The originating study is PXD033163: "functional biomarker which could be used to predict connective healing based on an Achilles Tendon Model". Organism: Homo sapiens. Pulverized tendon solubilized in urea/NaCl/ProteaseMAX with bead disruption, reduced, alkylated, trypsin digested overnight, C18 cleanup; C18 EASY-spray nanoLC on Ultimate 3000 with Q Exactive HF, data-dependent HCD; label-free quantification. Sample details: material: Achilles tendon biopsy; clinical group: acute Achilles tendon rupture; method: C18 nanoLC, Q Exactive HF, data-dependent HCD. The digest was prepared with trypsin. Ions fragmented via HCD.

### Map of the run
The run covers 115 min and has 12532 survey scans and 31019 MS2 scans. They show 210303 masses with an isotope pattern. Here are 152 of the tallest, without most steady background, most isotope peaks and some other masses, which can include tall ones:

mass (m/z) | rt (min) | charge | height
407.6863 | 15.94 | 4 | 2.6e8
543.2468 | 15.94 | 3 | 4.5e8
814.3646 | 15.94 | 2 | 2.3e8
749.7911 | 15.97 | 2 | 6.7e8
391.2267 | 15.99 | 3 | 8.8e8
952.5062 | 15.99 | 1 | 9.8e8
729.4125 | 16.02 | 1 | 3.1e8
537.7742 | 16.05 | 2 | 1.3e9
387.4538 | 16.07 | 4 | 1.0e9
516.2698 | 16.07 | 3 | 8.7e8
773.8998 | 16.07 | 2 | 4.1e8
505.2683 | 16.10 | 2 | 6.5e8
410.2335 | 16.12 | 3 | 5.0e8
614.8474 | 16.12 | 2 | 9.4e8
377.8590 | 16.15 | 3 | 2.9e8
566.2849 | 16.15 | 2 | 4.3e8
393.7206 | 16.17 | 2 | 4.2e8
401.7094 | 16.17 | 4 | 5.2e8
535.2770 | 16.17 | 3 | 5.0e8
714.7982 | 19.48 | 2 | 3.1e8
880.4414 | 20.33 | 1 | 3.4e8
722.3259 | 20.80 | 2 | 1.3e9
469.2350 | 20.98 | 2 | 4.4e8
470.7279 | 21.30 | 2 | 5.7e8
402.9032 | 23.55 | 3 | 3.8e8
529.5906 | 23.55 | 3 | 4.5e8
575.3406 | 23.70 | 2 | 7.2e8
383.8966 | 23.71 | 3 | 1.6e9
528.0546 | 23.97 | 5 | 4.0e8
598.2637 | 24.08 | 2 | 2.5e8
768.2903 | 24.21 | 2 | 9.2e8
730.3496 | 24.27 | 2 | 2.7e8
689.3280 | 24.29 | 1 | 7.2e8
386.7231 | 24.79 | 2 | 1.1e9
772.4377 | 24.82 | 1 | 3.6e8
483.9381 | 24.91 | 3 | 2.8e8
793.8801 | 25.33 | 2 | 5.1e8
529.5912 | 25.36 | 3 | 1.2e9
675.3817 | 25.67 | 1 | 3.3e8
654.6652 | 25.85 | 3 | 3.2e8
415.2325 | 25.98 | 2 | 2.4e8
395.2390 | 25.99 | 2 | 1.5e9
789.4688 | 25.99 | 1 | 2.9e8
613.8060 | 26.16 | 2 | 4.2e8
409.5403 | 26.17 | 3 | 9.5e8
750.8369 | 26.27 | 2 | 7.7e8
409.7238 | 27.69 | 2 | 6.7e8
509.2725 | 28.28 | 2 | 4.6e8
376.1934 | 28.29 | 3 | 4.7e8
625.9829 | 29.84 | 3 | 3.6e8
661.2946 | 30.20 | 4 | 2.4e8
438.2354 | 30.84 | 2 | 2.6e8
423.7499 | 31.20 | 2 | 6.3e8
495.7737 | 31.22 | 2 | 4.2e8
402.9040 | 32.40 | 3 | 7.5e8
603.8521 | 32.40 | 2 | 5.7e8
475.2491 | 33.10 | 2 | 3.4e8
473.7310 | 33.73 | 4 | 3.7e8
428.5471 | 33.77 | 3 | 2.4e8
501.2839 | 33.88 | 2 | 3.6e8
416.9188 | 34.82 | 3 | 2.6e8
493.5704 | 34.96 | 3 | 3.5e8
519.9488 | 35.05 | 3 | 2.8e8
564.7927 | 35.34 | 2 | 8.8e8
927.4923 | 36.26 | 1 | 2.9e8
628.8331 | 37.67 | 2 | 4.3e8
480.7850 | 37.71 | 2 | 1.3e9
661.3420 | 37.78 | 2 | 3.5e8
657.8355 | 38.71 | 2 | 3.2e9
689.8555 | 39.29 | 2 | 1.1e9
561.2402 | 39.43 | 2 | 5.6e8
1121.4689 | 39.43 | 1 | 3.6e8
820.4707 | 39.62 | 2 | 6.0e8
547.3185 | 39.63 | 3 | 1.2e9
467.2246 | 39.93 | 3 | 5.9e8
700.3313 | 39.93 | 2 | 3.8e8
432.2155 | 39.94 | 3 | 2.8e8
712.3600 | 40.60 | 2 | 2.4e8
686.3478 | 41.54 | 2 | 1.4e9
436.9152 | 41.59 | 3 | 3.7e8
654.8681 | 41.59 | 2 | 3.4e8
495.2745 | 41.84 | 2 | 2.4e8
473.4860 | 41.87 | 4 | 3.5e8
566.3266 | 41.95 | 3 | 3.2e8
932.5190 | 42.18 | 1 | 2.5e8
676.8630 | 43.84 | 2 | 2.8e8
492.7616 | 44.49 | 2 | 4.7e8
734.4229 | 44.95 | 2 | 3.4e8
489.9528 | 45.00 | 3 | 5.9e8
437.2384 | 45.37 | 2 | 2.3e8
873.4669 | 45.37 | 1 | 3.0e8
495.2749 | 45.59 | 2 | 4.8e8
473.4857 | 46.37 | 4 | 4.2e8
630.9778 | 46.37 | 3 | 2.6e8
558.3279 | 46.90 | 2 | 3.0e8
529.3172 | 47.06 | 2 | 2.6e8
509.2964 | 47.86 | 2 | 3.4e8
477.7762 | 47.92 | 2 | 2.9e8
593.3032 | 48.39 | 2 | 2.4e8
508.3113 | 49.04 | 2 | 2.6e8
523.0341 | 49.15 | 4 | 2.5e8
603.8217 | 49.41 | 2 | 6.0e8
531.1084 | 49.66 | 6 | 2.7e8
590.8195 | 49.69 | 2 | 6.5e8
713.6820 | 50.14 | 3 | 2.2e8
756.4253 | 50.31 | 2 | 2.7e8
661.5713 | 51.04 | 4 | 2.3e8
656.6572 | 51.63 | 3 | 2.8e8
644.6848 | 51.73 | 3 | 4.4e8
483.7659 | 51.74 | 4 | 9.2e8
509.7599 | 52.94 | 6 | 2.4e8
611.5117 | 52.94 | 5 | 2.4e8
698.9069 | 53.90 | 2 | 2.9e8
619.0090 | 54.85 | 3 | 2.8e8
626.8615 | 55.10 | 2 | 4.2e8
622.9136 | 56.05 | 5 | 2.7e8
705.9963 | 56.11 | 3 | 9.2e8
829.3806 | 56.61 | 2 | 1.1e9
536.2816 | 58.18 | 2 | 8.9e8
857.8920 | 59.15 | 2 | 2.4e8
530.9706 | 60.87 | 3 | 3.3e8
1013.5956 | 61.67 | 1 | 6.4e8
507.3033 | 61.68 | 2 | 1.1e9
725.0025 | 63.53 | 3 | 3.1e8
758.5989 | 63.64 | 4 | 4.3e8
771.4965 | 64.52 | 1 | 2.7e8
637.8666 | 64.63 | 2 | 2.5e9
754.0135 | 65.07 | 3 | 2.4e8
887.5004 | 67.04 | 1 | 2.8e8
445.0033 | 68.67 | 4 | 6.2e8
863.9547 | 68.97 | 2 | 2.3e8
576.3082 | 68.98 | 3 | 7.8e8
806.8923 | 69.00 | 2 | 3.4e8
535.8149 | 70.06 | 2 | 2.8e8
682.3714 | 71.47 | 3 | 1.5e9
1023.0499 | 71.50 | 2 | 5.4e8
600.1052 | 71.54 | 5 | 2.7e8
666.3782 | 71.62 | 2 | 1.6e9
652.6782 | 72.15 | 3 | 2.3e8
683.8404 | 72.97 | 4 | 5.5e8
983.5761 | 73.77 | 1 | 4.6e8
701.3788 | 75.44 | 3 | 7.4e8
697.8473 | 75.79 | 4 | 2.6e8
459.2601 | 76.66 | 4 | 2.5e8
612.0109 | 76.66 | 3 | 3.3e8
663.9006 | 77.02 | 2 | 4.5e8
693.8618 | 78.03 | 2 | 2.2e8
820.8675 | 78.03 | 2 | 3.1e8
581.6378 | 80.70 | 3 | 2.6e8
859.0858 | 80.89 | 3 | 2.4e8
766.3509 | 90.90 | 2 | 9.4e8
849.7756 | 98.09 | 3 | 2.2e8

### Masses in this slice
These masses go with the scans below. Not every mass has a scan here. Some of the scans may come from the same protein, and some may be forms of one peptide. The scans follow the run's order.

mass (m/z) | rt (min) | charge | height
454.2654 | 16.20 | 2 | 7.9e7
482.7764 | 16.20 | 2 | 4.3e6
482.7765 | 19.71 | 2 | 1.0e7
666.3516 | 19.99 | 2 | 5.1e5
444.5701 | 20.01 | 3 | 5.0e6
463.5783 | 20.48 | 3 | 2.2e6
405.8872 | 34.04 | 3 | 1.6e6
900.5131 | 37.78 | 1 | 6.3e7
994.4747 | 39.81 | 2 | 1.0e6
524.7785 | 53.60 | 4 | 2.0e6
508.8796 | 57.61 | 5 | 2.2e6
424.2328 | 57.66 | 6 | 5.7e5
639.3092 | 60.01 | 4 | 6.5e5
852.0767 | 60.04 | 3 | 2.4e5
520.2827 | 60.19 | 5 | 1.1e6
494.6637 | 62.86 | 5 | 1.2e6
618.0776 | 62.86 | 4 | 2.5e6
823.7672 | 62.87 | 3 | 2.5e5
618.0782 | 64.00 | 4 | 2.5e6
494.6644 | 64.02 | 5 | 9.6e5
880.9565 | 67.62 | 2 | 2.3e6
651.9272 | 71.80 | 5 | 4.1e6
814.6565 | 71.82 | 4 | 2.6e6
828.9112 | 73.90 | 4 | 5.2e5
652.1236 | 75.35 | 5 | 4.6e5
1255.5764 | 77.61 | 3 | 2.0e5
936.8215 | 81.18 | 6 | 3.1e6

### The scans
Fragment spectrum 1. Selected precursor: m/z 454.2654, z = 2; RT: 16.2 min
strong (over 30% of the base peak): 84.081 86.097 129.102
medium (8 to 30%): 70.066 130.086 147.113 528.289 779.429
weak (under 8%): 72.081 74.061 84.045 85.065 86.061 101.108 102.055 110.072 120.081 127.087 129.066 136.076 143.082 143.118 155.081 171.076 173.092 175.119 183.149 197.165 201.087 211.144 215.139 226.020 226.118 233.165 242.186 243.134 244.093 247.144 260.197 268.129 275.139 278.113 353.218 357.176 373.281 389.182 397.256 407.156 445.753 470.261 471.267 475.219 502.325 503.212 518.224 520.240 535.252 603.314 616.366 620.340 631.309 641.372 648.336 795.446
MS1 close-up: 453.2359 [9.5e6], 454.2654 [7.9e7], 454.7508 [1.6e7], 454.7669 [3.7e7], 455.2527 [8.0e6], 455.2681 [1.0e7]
Candidate: KYNELLK
Confidence: 0.99
Peak identities:
147.113,y1
260.197,y2
373.281,y3
502.325,y4
616.366,y5
779.429,y6
535.252,b4
268.129,b4++
648.336,b5
129.102,y1-H2O
130.086,y1-NH3
242.186,y2-H2O
275.139,b2-NH3
389.182,b3-NH3
518.224,b4-NH3
631.309,b5-NH3
101.108,a1
620.340,a5
445.753,precursor-NH3++
357.176,internal NEL
407.156,internal YNE
470.261,internal NELL
520.240,internal YNEL
84.045,Imm-E-H2O
84.081,Imm-K-NH3
86.097,Imm-L/I
102.055,Imm-E
136.076,Imm-Y

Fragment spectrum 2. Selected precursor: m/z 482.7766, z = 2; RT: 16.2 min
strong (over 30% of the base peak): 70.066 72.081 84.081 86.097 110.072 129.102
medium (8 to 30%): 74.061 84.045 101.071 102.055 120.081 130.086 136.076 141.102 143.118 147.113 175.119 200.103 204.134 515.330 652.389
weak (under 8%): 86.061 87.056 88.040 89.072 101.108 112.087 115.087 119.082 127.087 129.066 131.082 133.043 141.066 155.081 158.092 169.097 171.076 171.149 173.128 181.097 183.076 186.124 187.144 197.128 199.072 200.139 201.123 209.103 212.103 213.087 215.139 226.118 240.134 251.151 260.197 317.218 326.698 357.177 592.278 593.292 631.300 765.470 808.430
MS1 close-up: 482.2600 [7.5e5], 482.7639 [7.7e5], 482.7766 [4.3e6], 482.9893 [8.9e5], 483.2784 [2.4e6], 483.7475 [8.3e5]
Candidate: no peptide assigned

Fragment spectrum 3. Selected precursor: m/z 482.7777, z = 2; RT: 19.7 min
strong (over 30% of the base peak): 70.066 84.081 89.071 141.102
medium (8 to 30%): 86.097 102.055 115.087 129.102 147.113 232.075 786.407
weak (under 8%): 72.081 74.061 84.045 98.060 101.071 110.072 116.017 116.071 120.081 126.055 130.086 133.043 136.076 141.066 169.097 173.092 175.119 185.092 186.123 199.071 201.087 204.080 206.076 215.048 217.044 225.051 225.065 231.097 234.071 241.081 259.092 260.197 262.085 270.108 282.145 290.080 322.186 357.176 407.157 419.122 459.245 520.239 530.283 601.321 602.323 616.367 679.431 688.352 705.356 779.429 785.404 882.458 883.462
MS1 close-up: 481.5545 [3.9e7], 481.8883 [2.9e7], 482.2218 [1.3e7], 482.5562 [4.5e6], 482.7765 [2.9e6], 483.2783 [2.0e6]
Candidate: (+57.02)-KYNELLK
Confidence: 0.25
Other contenders: K(+57.02)YNELLK (confidence 0.10)
Peak identities for the first candidate:
147.113,y1
260.197,y2
616.367,y5
779.429,y6
186.123,b1
705.356,b5
129.102,y1-H2O
130.086,y1-NH3
84.045,Imm-E-H2O
84.081,Imm-K-NH3
86.097,Imm-L/I
102.055,Imm-E
136.076,Imm-Y

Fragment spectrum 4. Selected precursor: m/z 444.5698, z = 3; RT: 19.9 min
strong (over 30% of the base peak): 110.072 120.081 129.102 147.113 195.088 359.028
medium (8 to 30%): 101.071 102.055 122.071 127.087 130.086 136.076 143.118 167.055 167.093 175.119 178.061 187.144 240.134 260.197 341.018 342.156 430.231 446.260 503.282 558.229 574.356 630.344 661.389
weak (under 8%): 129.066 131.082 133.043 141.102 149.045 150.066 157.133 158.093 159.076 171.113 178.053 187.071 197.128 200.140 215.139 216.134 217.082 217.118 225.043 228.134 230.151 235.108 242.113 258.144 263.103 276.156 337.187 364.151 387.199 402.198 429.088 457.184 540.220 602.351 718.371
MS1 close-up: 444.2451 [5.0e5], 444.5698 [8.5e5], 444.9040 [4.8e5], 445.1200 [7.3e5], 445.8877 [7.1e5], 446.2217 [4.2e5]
Candidate: GHFDTLSKGELK
Confidence: 0.99
Peak identities:
147.113,y1
260.197,y2
446.260,y4
574.356,y5
661.389,y6
195.088,b2
342.156,b3
457.184,b4
558.229,b5
129.102,y1-H2O
130.086,y1-NH3
540.220,b5-H2O
167.093,a2
364.151,internal FDT
402.198,internal SKGE
102.055,Imm-E
110.072,Imm-H
120.081,Imm-F

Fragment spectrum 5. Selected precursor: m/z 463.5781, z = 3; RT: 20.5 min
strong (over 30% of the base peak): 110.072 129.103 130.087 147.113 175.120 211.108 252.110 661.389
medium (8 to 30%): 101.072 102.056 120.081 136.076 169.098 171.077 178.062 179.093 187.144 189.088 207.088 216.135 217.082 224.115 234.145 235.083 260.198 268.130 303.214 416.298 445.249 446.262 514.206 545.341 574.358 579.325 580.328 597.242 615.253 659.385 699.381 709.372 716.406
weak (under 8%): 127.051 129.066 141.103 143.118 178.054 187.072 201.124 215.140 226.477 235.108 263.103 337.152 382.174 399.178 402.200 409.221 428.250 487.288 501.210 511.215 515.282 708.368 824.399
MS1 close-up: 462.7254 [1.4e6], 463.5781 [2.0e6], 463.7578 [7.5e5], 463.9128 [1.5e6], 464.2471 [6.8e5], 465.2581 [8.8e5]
Relative to scan 4, the neutral mass is about 57.02 Da heavier. The peaks in common include that scan's y1, y2, y4, y5 and y6. Moved by the same mass: that scan's b2 to 252.110, b3 to 399.178, b4 to 514.206, b5 to 615.253.
Candidate: (+57.02)-GHFDTLSKGELK
Confidence: 0.55
Other contenders: GH(+57.02)FDTLSKGELK (confidence 0.20)
Peak identities for the first candidate:
147.113,y1
260.198,y2
446.262,y4
574.358,y5
661.389,y6
252.110,b2
399.178,b3
514.206,b4
615.253,b5
129.103,y1-H2O
130.087,y1-NH3
428.250,y4-H2O
597.242,b5-H2O
224.115,a2
402.200,internal SKGE
501.210,internal HFDT
102.056,Imm-E
110.072,Imm-H
120.081,Imm-F

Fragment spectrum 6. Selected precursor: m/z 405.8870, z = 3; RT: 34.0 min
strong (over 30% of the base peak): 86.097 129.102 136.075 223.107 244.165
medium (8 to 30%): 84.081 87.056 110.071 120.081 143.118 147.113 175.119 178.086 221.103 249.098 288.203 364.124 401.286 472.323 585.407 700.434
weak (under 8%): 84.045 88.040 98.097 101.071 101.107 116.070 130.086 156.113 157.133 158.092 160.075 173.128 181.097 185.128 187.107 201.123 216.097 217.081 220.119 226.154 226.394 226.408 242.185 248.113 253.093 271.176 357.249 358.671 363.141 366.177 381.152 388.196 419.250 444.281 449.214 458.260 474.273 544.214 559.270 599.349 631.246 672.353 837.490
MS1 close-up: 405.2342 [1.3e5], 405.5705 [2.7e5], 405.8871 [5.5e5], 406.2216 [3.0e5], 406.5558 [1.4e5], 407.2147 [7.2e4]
Candidate: SYQHDLALLR
Confidence: 0.99
Peak identities:
175.119,y1
288.203,y2
401.286,y3
472.323,y4
585.407,y5
700.434,y6
837.490,y7
419.250,y7++
631.246,b5
158.092,y1-NH3
271.176,y2-NH3
474.273,y8-H2O++
223.107,a2
157.133,internal LA-CO
185.128,internal LA
253.093,internal HD
366.177,internal HDL
381.152,internal QHD
544.214,internal YQHD
84.045,Imm-Q-NH3
86.097,Imm-L/I
88.040,Imm-D
101.071,Imm-Q
110.071,Imm-H
136.075,Imm-Y

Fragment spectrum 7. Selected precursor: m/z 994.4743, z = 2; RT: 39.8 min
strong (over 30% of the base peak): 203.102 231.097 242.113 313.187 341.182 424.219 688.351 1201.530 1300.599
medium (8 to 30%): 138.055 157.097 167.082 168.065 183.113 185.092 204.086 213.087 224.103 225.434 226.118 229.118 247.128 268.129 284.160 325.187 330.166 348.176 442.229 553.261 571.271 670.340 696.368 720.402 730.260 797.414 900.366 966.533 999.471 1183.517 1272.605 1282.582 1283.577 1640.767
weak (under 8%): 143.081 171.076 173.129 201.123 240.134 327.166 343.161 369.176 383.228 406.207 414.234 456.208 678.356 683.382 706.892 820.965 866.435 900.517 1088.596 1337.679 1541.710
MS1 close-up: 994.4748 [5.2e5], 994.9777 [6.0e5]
Candidate: VTTVASHTSDSDVPSGVTEV
Confidence: 0.90
Peak identities:
247.128,y2
348.176,y3
688.351,y7
201.123,b2
696.368,b7
797.414,b8
999.471,b10
1201.530,b12
1300.599,b13
1541.710,b16
1640.767,b17
229.118,y2-H2O
330.166,y3-H2O
670.340,y7-H2O
183.113,b2-H2O
284.160,b3-H2O
383.228,b4-H2O
678.356,b7-H2O
866.435,b9-H2O
1183.517,b12-H2O
1282.582,b13-H2O
173.129,a2
1272.605,a13
157.097,internal GV
167.082,internal PS-H2O
185.092,internal PS
203.102,internal TT
213.087,internal TE-H2O
224.103,internal PSG-H2O
231.097,internal TE
242.113,internal PSG
341.182,internal VPSG
442.229,internal PSGVT
571.271,internal PSGVTE
1283.577,b13-H2O M+1

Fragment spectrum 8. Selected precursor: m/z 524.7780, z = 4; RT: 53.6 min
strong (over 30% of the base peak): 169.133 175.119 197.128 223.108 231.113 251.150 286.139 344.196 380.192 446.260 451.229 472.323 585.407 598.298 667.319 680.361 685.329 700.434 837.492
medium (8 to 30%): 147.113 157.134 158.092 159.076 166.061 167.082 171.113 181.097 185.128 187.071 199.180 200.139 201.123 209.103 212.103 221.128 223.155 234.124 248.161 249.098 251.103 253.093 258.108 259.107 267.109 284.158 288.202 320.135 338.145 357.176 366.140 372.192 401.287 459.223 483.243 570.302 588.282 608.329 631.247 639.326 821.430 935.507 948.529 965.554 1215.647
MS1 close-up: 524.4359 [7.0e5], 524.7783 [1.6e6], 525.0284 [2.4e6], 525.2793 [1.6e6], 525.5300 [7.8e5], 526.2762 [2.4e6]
Compared with scan 6, this peptide measures about 880.44 Da heavier. The peaks in common include that scan's y1, y2, y3, y4, y5, y6 and y7.
Candidate: LHEAFSPVSYQHDLALLR
Confidence: 0.99
Peak identities:
175.119,y1
288.202,y2
401.287,y3
472.323,y4
585.407,y5
700.434,y6
837.492,y7
965.554,y8
1215.647,y10
608.329,y10++
251.150,b2
380.192,b3
451.229,b4
598.298,b5
685.329,b6
158.092,y1-NH3
948.529,y8-NH3
667.319,b6-H2O
223.155,a2
570.302,a5
157.134,internal LA-CO
169.133,internal PV-CO
185.128,internal LA
197.128,internal PV
223.108,internal SY-CO
249.098,internal HE-H2O
251.103,internal SY
253.093,internal HD
267.109,internal HE
284.158,internal SPV
320.135,internal HEA-H2O
338.145,internal HEA

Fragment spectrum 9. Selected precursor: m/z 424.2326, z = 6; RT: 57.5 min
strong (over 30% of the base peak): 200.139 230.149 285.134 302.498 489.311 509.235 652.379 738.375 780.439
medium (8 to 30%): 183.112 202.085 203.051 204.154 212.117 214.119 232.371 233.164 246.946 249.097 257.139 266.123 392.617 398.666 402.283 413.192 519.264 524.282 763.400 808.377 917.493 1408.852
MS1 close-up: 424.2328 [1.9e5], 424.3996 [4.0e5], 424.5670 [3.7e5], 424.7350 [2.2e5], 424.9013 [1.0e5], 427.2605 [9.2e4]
Candidate: TKLEEHLEGIVNIFHQYSVRK
Confidence: 0.90
Peak identities:
402.283,y3
489.311,y4
652.379,y5
780.439,y6
917.493,y7
230.149,b2
738.375,b6
519.264,b9++
763.400,y6-NH3
413.192,internal FHQ
509.235,internal LEEH

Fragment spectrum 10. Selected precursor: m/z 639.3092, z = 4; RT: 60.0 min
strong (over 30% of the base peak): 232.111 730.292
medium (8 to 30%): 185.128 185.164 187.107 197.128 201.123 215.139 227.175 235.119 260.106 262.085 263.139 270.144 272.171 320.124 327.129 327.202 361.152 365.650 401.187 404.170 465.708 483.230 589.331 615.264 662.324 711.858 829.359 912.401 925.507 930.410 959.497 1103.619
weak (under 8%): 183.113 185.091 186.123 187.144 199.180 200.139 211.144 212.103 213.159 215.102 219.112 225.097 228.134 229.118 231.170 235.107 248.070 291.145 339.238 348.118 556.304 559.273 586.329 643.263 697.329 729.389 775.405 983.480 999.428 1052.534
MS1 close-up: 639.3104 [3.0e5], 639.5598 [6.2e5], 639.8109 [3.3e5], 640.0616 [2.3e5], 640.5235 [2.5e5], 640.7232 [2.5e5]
Candidate: SC(+57.02)RPNDVTC(+57.02)VFDPVHTISHTVI
Confidence: 0.90
Peak identities:
231.170,y2
556.304,y5
1103.619,y10
248.070,b2
404.170,b3
615.264,b5
730.292,b6
365.650,b6++
829.359,b7
930.410,b8
465.708,b8++
213.159,y2-H2O
912.401,b8-H2O
327.129,internal PND
361.152,internal VTC(+57.02)
483.230,internal RPND

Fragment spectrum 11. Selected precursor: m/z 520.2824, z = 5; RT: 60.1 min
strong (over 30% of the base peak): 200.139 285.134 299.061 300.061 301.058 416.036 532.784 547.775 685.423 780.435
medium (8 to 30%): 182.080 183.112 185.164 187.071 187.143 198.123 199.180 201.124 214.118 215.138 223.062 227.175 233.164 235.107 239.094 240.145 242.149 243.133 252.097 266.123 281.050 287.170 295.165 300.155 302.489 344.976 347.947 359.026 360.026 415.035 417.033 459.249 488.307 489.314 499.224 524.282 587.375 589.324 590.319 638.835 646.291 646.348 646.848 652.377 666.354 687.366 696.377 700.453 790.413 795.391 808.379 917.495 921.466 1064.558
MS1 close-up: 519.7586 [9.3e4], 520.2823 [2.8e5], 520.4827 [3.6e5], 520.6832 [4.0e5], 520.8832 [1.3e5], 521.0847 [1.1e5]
Candidate: (+57.02)-TKLEEHLEGIVNIFHQYSVRK
Confidence: 0.45
Other contenders: TK(+57.02)LEEHLEGIVNIFHQYSVRK (confidence 0.25)
Peak identities for the first candidate:
489.314,y4
652.377,y5
780.435,y6
917.495,y7
459.249,y7++
1064.558,y8
532.784,y8++
589.324,y9++
646.348,y10++
287.170,b2
795.391,b6
547.775,b9++
687.366,y11-NH3++
300.155,internal LEG
646.848,y10++ M+1

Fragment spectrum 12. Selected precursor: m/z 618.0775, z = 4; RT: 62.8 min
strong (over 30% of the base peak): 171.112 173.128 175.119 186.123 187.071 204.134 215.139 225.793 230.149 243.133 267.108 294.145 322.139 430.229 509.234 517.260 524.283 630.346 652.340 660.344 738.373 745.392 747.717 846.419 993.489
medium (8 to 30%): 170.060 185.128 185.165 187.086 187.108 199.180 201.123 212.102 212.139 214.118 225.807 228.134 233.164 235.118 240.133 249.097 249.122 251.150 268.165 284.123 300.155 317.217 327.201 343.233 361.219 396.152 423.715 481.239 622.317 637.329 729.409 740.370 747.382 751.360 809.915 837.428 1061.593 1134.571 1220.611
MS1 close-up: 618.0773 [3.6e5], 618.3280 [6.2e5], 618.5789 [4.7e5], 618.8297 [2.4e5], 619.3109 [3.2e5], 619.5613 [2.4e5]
Against scan 9, the neutral mass is about 71.07 Da lighter. Shared peaks include that scan's b2 and b6. Shifted by that mass: that scan's y7 to 846.419 (y6 here).
Candidate: TKLEEHLEGIVNIFH(+57.02)QYSVR
Confidence: 0.90
Peak identities:
175.119,y1
361.219,y3
524.283,y4
652.340,y5
846.419,y6
423.715,y6++
993.489,y7
1220.611,y9
660.344,y10++
745.392,y12++
809.915,y13++
747.382,y18+++
230.149,b2
343.233,b3
738.373,b6
212.139,b2-H2O
300.155,internal LEG
327.201,internal IVN
396.152,internal EEH
509.234,internal LEEH
747.717,y18+++ M+1

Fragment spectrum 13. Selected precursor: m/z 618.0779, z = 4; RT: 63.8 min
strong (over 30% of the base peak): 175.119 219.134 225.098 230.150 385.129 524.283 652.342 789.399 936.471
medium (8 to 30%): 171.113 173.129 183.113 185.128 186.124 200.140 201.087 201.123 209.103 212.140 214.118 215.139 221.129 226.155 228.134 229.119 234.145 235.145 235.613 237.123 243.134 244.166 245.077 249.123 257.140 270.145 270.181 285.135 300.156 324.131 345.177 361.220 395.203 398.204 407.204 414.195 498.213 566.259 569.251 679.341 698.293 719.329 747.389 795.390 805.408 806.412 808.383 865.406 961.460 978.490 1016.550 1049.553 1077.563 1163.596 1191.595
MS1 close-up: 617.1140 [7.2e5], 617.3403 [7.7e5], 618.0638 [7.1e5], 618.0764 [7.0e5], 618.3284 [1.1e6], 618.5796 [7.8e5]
Candidate: TKLEEH(+57.02)LEGIVNIFHQYSVR
Confidence: 0.40
Other contenders: (+57.02)-TKLEEHLEGIVNIFHQYSVR (confidence 0.10); TKLEE(+57.02)HLEGIVNIFHQYSVR (confidence 0.10); TKLE(+57.02)EHLEGIVNIFHQYSVR (confidence 0.10)
Peak identities for the first candidate:
175.119,y1
361.220,y3
524.283,y4
652.342,y5
789.399,y6
395.203,y6++
936.471,y7
1049.553,y8
1163.596,y9
747.389,y18+++
230.150,b2
398.204,b6++
212.140,b2-H2O
270.181,internal GIV
300.156,internal LEG
566.259,internal LEEH(+57.02)

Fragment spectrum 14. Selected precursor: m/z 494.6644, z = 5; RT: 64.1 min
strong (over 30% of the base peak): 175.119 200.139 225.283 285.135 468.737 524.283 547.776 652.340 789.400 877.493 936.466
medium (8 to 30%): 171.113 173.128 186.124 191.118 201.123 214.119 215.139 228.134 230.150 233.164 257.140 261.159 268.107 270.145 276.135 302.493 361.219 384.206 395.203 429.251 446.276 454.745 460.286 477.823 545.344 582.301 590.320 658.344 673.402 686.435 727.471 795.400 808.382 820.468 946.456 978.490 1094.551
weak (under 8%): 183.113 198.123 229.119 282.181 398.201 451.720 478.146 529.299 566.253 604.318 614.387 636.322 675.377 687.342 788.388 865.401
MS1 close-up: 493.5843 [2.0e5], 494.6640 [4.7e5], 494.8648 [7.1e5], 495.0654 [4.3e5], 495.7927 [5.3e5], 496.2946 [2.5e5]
The same neutral mass as scan 12, at another charge. A modification may sit on another residue here, which would move the fragments between the two sites. The peaks in common include scan 12's y1, y3, y4 and y5.
Candidate: (+57.02)-TKLEEHLEGIVNIFHQYSVR
Confidence: 0.55
Other contenders: TKLE(+57.02)EHLEGIVNIFHQYSVR (confidence 0.10); TK(+57.02)LEEHLEGIVNIFHQYSVR (confidence 0.05)
Peak identities for the first candidate:
175.119,y1
361.219,y3
524.283,y4
652.340,y5
789.400,y6
395.203,y6++
936.466,y7
468.737,y7++
582.301,y9++
529.299,b4
658.344,b5
795.400,b6
398.201,b6++
454.745,b7++
1094.551,b9
547.776,b9++
604.318,b10++
270.145,b2-NH3
171.113,internal GI
186.124,internal VN-CO
200.139,internal NI-CO
214.119,internal VN
228.134,internal NI
233.164,internal IF-CO
257.140,internal FH-CO
261.159,internal IF
285.135,internal FH

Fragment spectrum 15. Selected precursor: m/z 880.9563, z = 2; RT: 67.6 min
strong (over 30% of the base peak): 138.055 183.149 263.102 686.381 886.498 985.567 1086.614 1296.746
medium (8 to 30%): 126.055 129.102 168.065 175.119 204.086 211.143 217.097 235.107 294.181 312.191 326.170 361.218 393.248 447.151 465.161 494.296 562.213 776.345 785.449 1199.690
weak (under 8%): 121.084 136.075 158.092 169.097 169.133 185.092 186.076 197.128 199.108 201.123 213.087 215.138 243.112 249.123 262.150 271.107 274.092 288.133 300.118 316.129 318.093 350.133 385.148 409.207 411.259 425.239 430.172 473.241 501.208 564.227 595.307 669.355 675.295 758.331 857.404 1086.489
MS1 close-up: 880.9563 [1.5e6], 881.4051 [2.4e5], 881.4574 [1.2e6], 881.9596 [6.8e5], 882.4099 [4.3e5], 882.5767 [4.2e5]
Candidate: FDSDPITVTVPVEVSR
Confidence: 0.99
Peak identities:
175.119,y1
262.150,y2
361.218,y3
686.381,y6
785.449,y7
886.498,y8
985.567,y9
1086.614,y10
1199.690,y11
1296.746,y12
263.102,b2
350.133,b3
465.161,b4
562.213,b5
675.295,b6
776.345,b7
158.092,y1-NH3
669.355,y6-NH3
447.151,b4-H2O
758.331,b7-H2O
857.404,b8-H2O
235.107,a2
169.133,internal VP-CO
183.149,internal PI-CO
185.092,internal DP-CO
197.128,internal VP
201.123,internal TV
211.143,internal PI
213.087,internal DP
215.138,internal IT
294.181,internal PIT-H2O
300.118,internal SDP
312.191,internal PIT
318.093,internal DSD
326.170,internal DPI
411.259,internal PITV
425.239,internal VPVE

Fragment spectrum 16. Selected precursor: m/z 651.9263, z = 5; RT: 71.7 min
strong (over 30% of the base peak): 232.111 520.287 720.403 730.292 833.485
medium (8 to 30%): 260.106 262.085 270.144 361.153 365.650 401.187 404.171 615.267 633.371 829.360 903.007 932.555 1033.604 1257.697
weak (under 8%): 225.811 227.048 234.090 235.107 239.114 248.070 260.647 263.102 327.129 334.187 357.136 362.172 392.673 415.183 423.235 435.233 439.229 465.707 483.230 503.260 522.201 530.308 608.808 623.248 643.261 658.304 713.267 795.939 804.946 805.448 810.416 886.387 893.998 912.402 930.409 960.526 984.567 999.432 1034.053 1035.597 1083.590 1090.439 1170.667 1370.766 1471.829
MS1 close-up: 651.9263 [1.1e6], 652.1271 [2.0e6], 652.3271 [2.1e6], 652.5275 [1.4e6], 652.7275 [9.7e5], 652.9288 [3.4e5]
Relative to scan 10, this peptide measures about 701.39 Da heavier. Shared peaks include scan 10's b2, b3, b5, b6, b6++, b7, b8 and b8++. Shifted by that mass: that scan's y2 to 932.555 (y8 here), y5 to 1257.697 (y11 here).
Candidate: SC(+57.02)RPNDVTC(+57.02)VFDPVHTISHTVISLPTFR
Confidence: 0.99
Peak identities:
423.235,y3
520.287,y4
260.647,y4++
633.371,y5
720.403,y6
833.485,y7
932.555,y8
1033.604,y9
1170.667,y10
1257.697,y11
1370.766,y12
1471.829,y13
804.946,y14++
903.007,y16++
960.526,y17++
1034.053,y18++
1083.590,y19++
248.070,b2
404.171,b3
615.267,b5
730.292,b6
365.650,b6++
829.360,b7
415.183,b7++
930.409,b8
465.707,b8++
1090.439,b9
503.260,y4-NH3
795.939,y14-H2O++
893.998,y16-H2O++
713.267,b6-NH3
357.136,b6-NH3++
912.402,b8-H2O
232.111,internal C(+57.02)V-CO
234.090,internal TC(+57.02)-CO
235.107,internal FD-CO
239.114,internal HT
260.106,internal C(+57.02)V
262.085,internal TC(+57.02)
263.102,internal FD
327.129,internal PND
334.187,internal PVH
361.153,internal VTC(+57.02)
362.172,internal VFD
435.233,internal PVHT
439.229,internal HTIS
483.230,internal RPND
522.201,internal C(+57.02)VFD
805.448,y14++ M+1

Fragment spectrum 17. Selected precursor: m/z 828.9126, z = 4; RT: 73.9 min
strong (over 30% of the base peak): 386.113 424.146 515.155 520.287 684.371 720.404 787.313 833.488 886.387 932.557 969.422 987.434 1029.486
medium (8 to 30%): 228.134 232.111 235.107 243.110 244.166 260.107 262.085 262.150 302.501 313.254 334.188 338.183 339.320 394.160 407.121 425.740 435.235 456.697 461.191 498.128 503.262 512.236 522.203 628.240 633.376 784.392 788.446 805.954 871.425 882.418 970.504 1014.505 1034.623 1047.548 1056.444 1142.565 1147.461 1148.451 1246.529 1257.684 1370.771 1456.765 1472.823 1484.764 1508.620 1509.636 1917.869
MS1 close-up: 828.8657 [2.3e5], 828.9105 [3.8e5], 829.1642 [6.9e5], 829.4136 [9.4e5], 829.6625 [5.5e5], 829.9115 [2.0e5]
Relative to scan 16, this peptide measures about 57.03 Da heavier. Recurring here: scan 16's y4, y5, y6, y7, y8, y11 and y12. Shifted by that mass, divided by the ion's charge: that scan's b3 to 461.191, b6 to 787.313, b6++ to 394.160, b7 to 886.387, b8 to 987.434.
Candidate: (+57.02)-SC(+57.02)RPNDVTC(+57.02)VFDPVHTISHTVISLPTFR
Confidence: 0.65
Peak identities:
520.287,y4
633.376,y5
720.404,y6
833.488,y7
932.557,y8
1257.684,y11
1370.771,y12
461.191,b3
787.313,b6
394.160,b6++
886.387,b7
987.434,b8
1147.461,b9
1246.529,b10
1508.620,b12
503.262,y4-NH3
969.422,b8-H2O
232.111,internal C(+57.02)V-CO
260.107,internal C(+57.02)V
262.085,internal TC(+57.02)
334.188,internal PVH
338.183,internal VHT
435.235,internal PVHT
522.203,internal C(+57.02)VFD
1509.636,b12 M+1

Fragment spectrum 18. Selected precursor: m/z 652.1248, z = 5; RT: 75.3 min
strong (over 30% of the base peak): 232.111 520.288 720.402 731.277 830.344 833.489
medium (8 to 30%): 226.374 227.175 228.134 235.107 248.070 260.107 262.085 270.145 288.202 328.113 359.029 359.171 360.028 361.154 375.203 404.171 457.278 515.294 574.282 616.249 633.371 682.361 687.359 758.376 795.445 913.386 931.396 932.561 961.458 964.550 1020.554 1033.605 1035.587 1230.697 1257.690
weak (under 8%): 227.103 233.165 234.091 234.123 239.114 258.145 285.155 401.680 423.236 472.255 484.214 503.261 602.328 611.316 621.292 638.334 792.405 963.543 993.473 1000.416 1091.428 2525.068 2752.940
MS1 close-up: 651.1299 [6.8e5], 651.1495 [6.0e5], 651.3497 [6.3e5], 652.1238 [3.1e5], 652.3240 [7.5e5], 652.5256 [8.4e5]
Compared with scan 16, this peptide measures about 0.99 Da heavier. The peaks in common include scan 16's y3, y4, y5, y6, y7, y8, y9 and y11. Shifted by that mass: scan 16's b5 to 616.249, b6 to 731.277, b7 to 830.344, b8 to 931.396, b9 to 1091.428.
Candidate: SC(+57.02)RPN(+0.98)DVTC(+57.02)VFDPVHTISHTVISLPTFR
Confidence: 0.98
Peak identities:
423.236,y3
520.288,y4
633.371,y5
720.402,y6
833.489,y7
932.561,y8
1033.605,y9
1257.690,y11
248.070,b2
404.171,b3
616.249,b5
731.277,b6
830.344,b7
931.396,b8
1091.428,b9
503.261,y4-NH3
913.386,b8-H2O
232.111,internal C(+57.02)V-CO
234.091,internal TC(+57.02)-CO
239.114,internal HT
260.107,internal C(+57.02)V
262.085,internal TC(+57.02)
328.113,internal PN(+0.98)D
361.154,internal VTC(+57.02)
484.214,internal RPN(+0.98)D

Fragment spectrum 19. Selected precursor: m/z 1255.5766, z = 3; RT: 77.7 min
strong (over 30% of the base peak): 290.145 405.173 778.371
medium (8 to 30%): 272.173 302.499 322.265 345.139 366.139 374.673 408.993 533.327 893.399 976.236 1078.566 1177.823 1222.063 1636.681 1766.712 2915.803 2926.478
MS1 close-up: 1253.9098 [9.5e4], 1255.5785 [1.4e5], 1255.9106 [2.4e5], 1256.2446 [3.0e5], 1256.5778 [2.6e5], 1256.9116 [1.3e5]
Candidate: SQETGDLDVGGLQETDKIIEVEEEQEDPYLN(+0.98)DR
Confidence: 0.60
Peak identities:
290.145,y2
405.173,y3
778.371,y6
893.399,y7
1636.681,y13
345.139,b3

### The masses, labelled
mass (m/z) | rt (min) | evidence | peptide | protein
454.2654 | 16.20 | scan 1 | KYNELLK | CLU
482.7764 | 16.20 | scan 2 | unassigned | -
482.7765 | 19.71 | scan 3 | (+57.02)-KYNELLK (only a guess) | CLU, if the peptide is right
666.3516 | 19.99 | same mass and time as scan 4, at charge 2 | GHFDTLSKGELK | S100A12
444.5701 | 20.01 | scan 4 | GHFDTLSKGELK | S100A12
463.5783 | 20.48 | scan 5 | (+57.02)-GHFDTLSKGELK (uncertain) | S100A12, if the peptide is right
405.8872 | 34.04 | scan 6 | SYQHDLALLR | F12
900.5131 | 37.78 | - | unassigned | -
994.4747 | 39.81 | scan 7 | VTTVASHTSDSDVPSGVTEV | CLU
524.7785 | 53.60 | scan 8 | LHEAFSPVSYQHDLALLR | F12
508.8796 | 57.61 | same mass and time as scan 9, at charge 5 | TKLEEHLEGIVNIFHQYSVRK | S100A12
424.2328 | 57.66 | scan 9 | TKLEEHLEGIVNIFHQYSVRK | S100A12
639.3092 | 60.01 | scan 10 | SC(+57.02)RPNDVTC(+57.02)VFDPVHTISHTVI | FBLN1
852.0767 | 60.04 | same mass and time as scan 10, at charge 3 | SC(+57.02)RPNDVTC(+57.02)VFDPVHTISHTVI | FBLN1
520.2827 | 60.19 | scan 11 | (+57.02)-TKLEEHLEGIVNIFHQYSVRK (only a guess) | S100A12, if the peptide is right
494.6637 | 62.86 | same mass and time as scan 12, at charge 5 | TKLEEHLEGIVNIFH(+57.02)QYSVR | S100A12
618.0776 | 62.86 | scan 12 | TKLEEHLEGIVNIFH(+57.02)QYSVR | S100A12
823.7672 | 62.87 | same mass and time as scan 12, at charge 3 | TKLEEHLEGIVNIFH(+57.02)QYSVR | S100A12
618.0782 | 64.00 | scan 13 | TKLEEH(+57.02)LEGIVNIFHQYSVR (only a guess) | S100A12, if the peptide is right
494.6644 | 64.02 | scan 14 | (+57.02)-TKLEEHLEGIVNIFHQYSVR (uncertain) | S100A12, if the peptide is right
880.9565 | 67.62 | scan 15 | FDSDPITVTVPVEVSR | CLU
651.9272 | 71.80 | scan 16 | SC(+57.02)RPNDVTC(+57.02)VFDPVHTISHTVISLPTFR | FBLN1
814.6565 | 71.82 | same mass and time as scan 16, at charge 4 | SC(+57.02)RPNDVTC(+57.02)VFDPVHTISHTVISLPTFR | FBLN1
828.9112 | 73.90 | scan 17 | (+57.02)-SC(+57.02)RPNDVTC(+57.02)VFDPVHTISHTVISLPTFR (uncertain) | FBLN1, if the peptide is right
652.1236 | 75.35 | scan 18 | SC(+57.02)RPN(+0.98)DVTC(+57.02)VFDPVHTISHTVISLPTFR | FBLN1
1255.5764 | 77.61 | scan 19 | SQETGDLDVGGLQETDKIIEVEEEQEDPYLN(+0.98)DR (uncertain) | FBLN1, if the peptide is right
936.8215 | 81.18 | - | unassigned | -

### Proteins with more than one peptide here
- Scans 1, 7 and 15: 3 peptides of Clusterin (CLU, P10909). These scans cover residues 340-346, 386-405 and 410-425 of its 449 residues. Scan 3 may belong here too.
- Scans 4, 9 and 12: 3 peptides of Protein S100-A12 (S100A12, P80511). These scans cover residues 2-34 of its 92 residues. Scans 5, 11, 13 and 14 may belong here too.
- Scans 6 and 8: 2 peptides of Coagulation factor XII (F12, P00748). These scans cover residues 449-466 of its 615 residues.
- Scans 10, 16 and 18: 2 peptides of Fibulin-1 (FBLN1, P23142). These scans cover residues 580-607 of its 703 residues. Scans 17 and 19 may belong here too.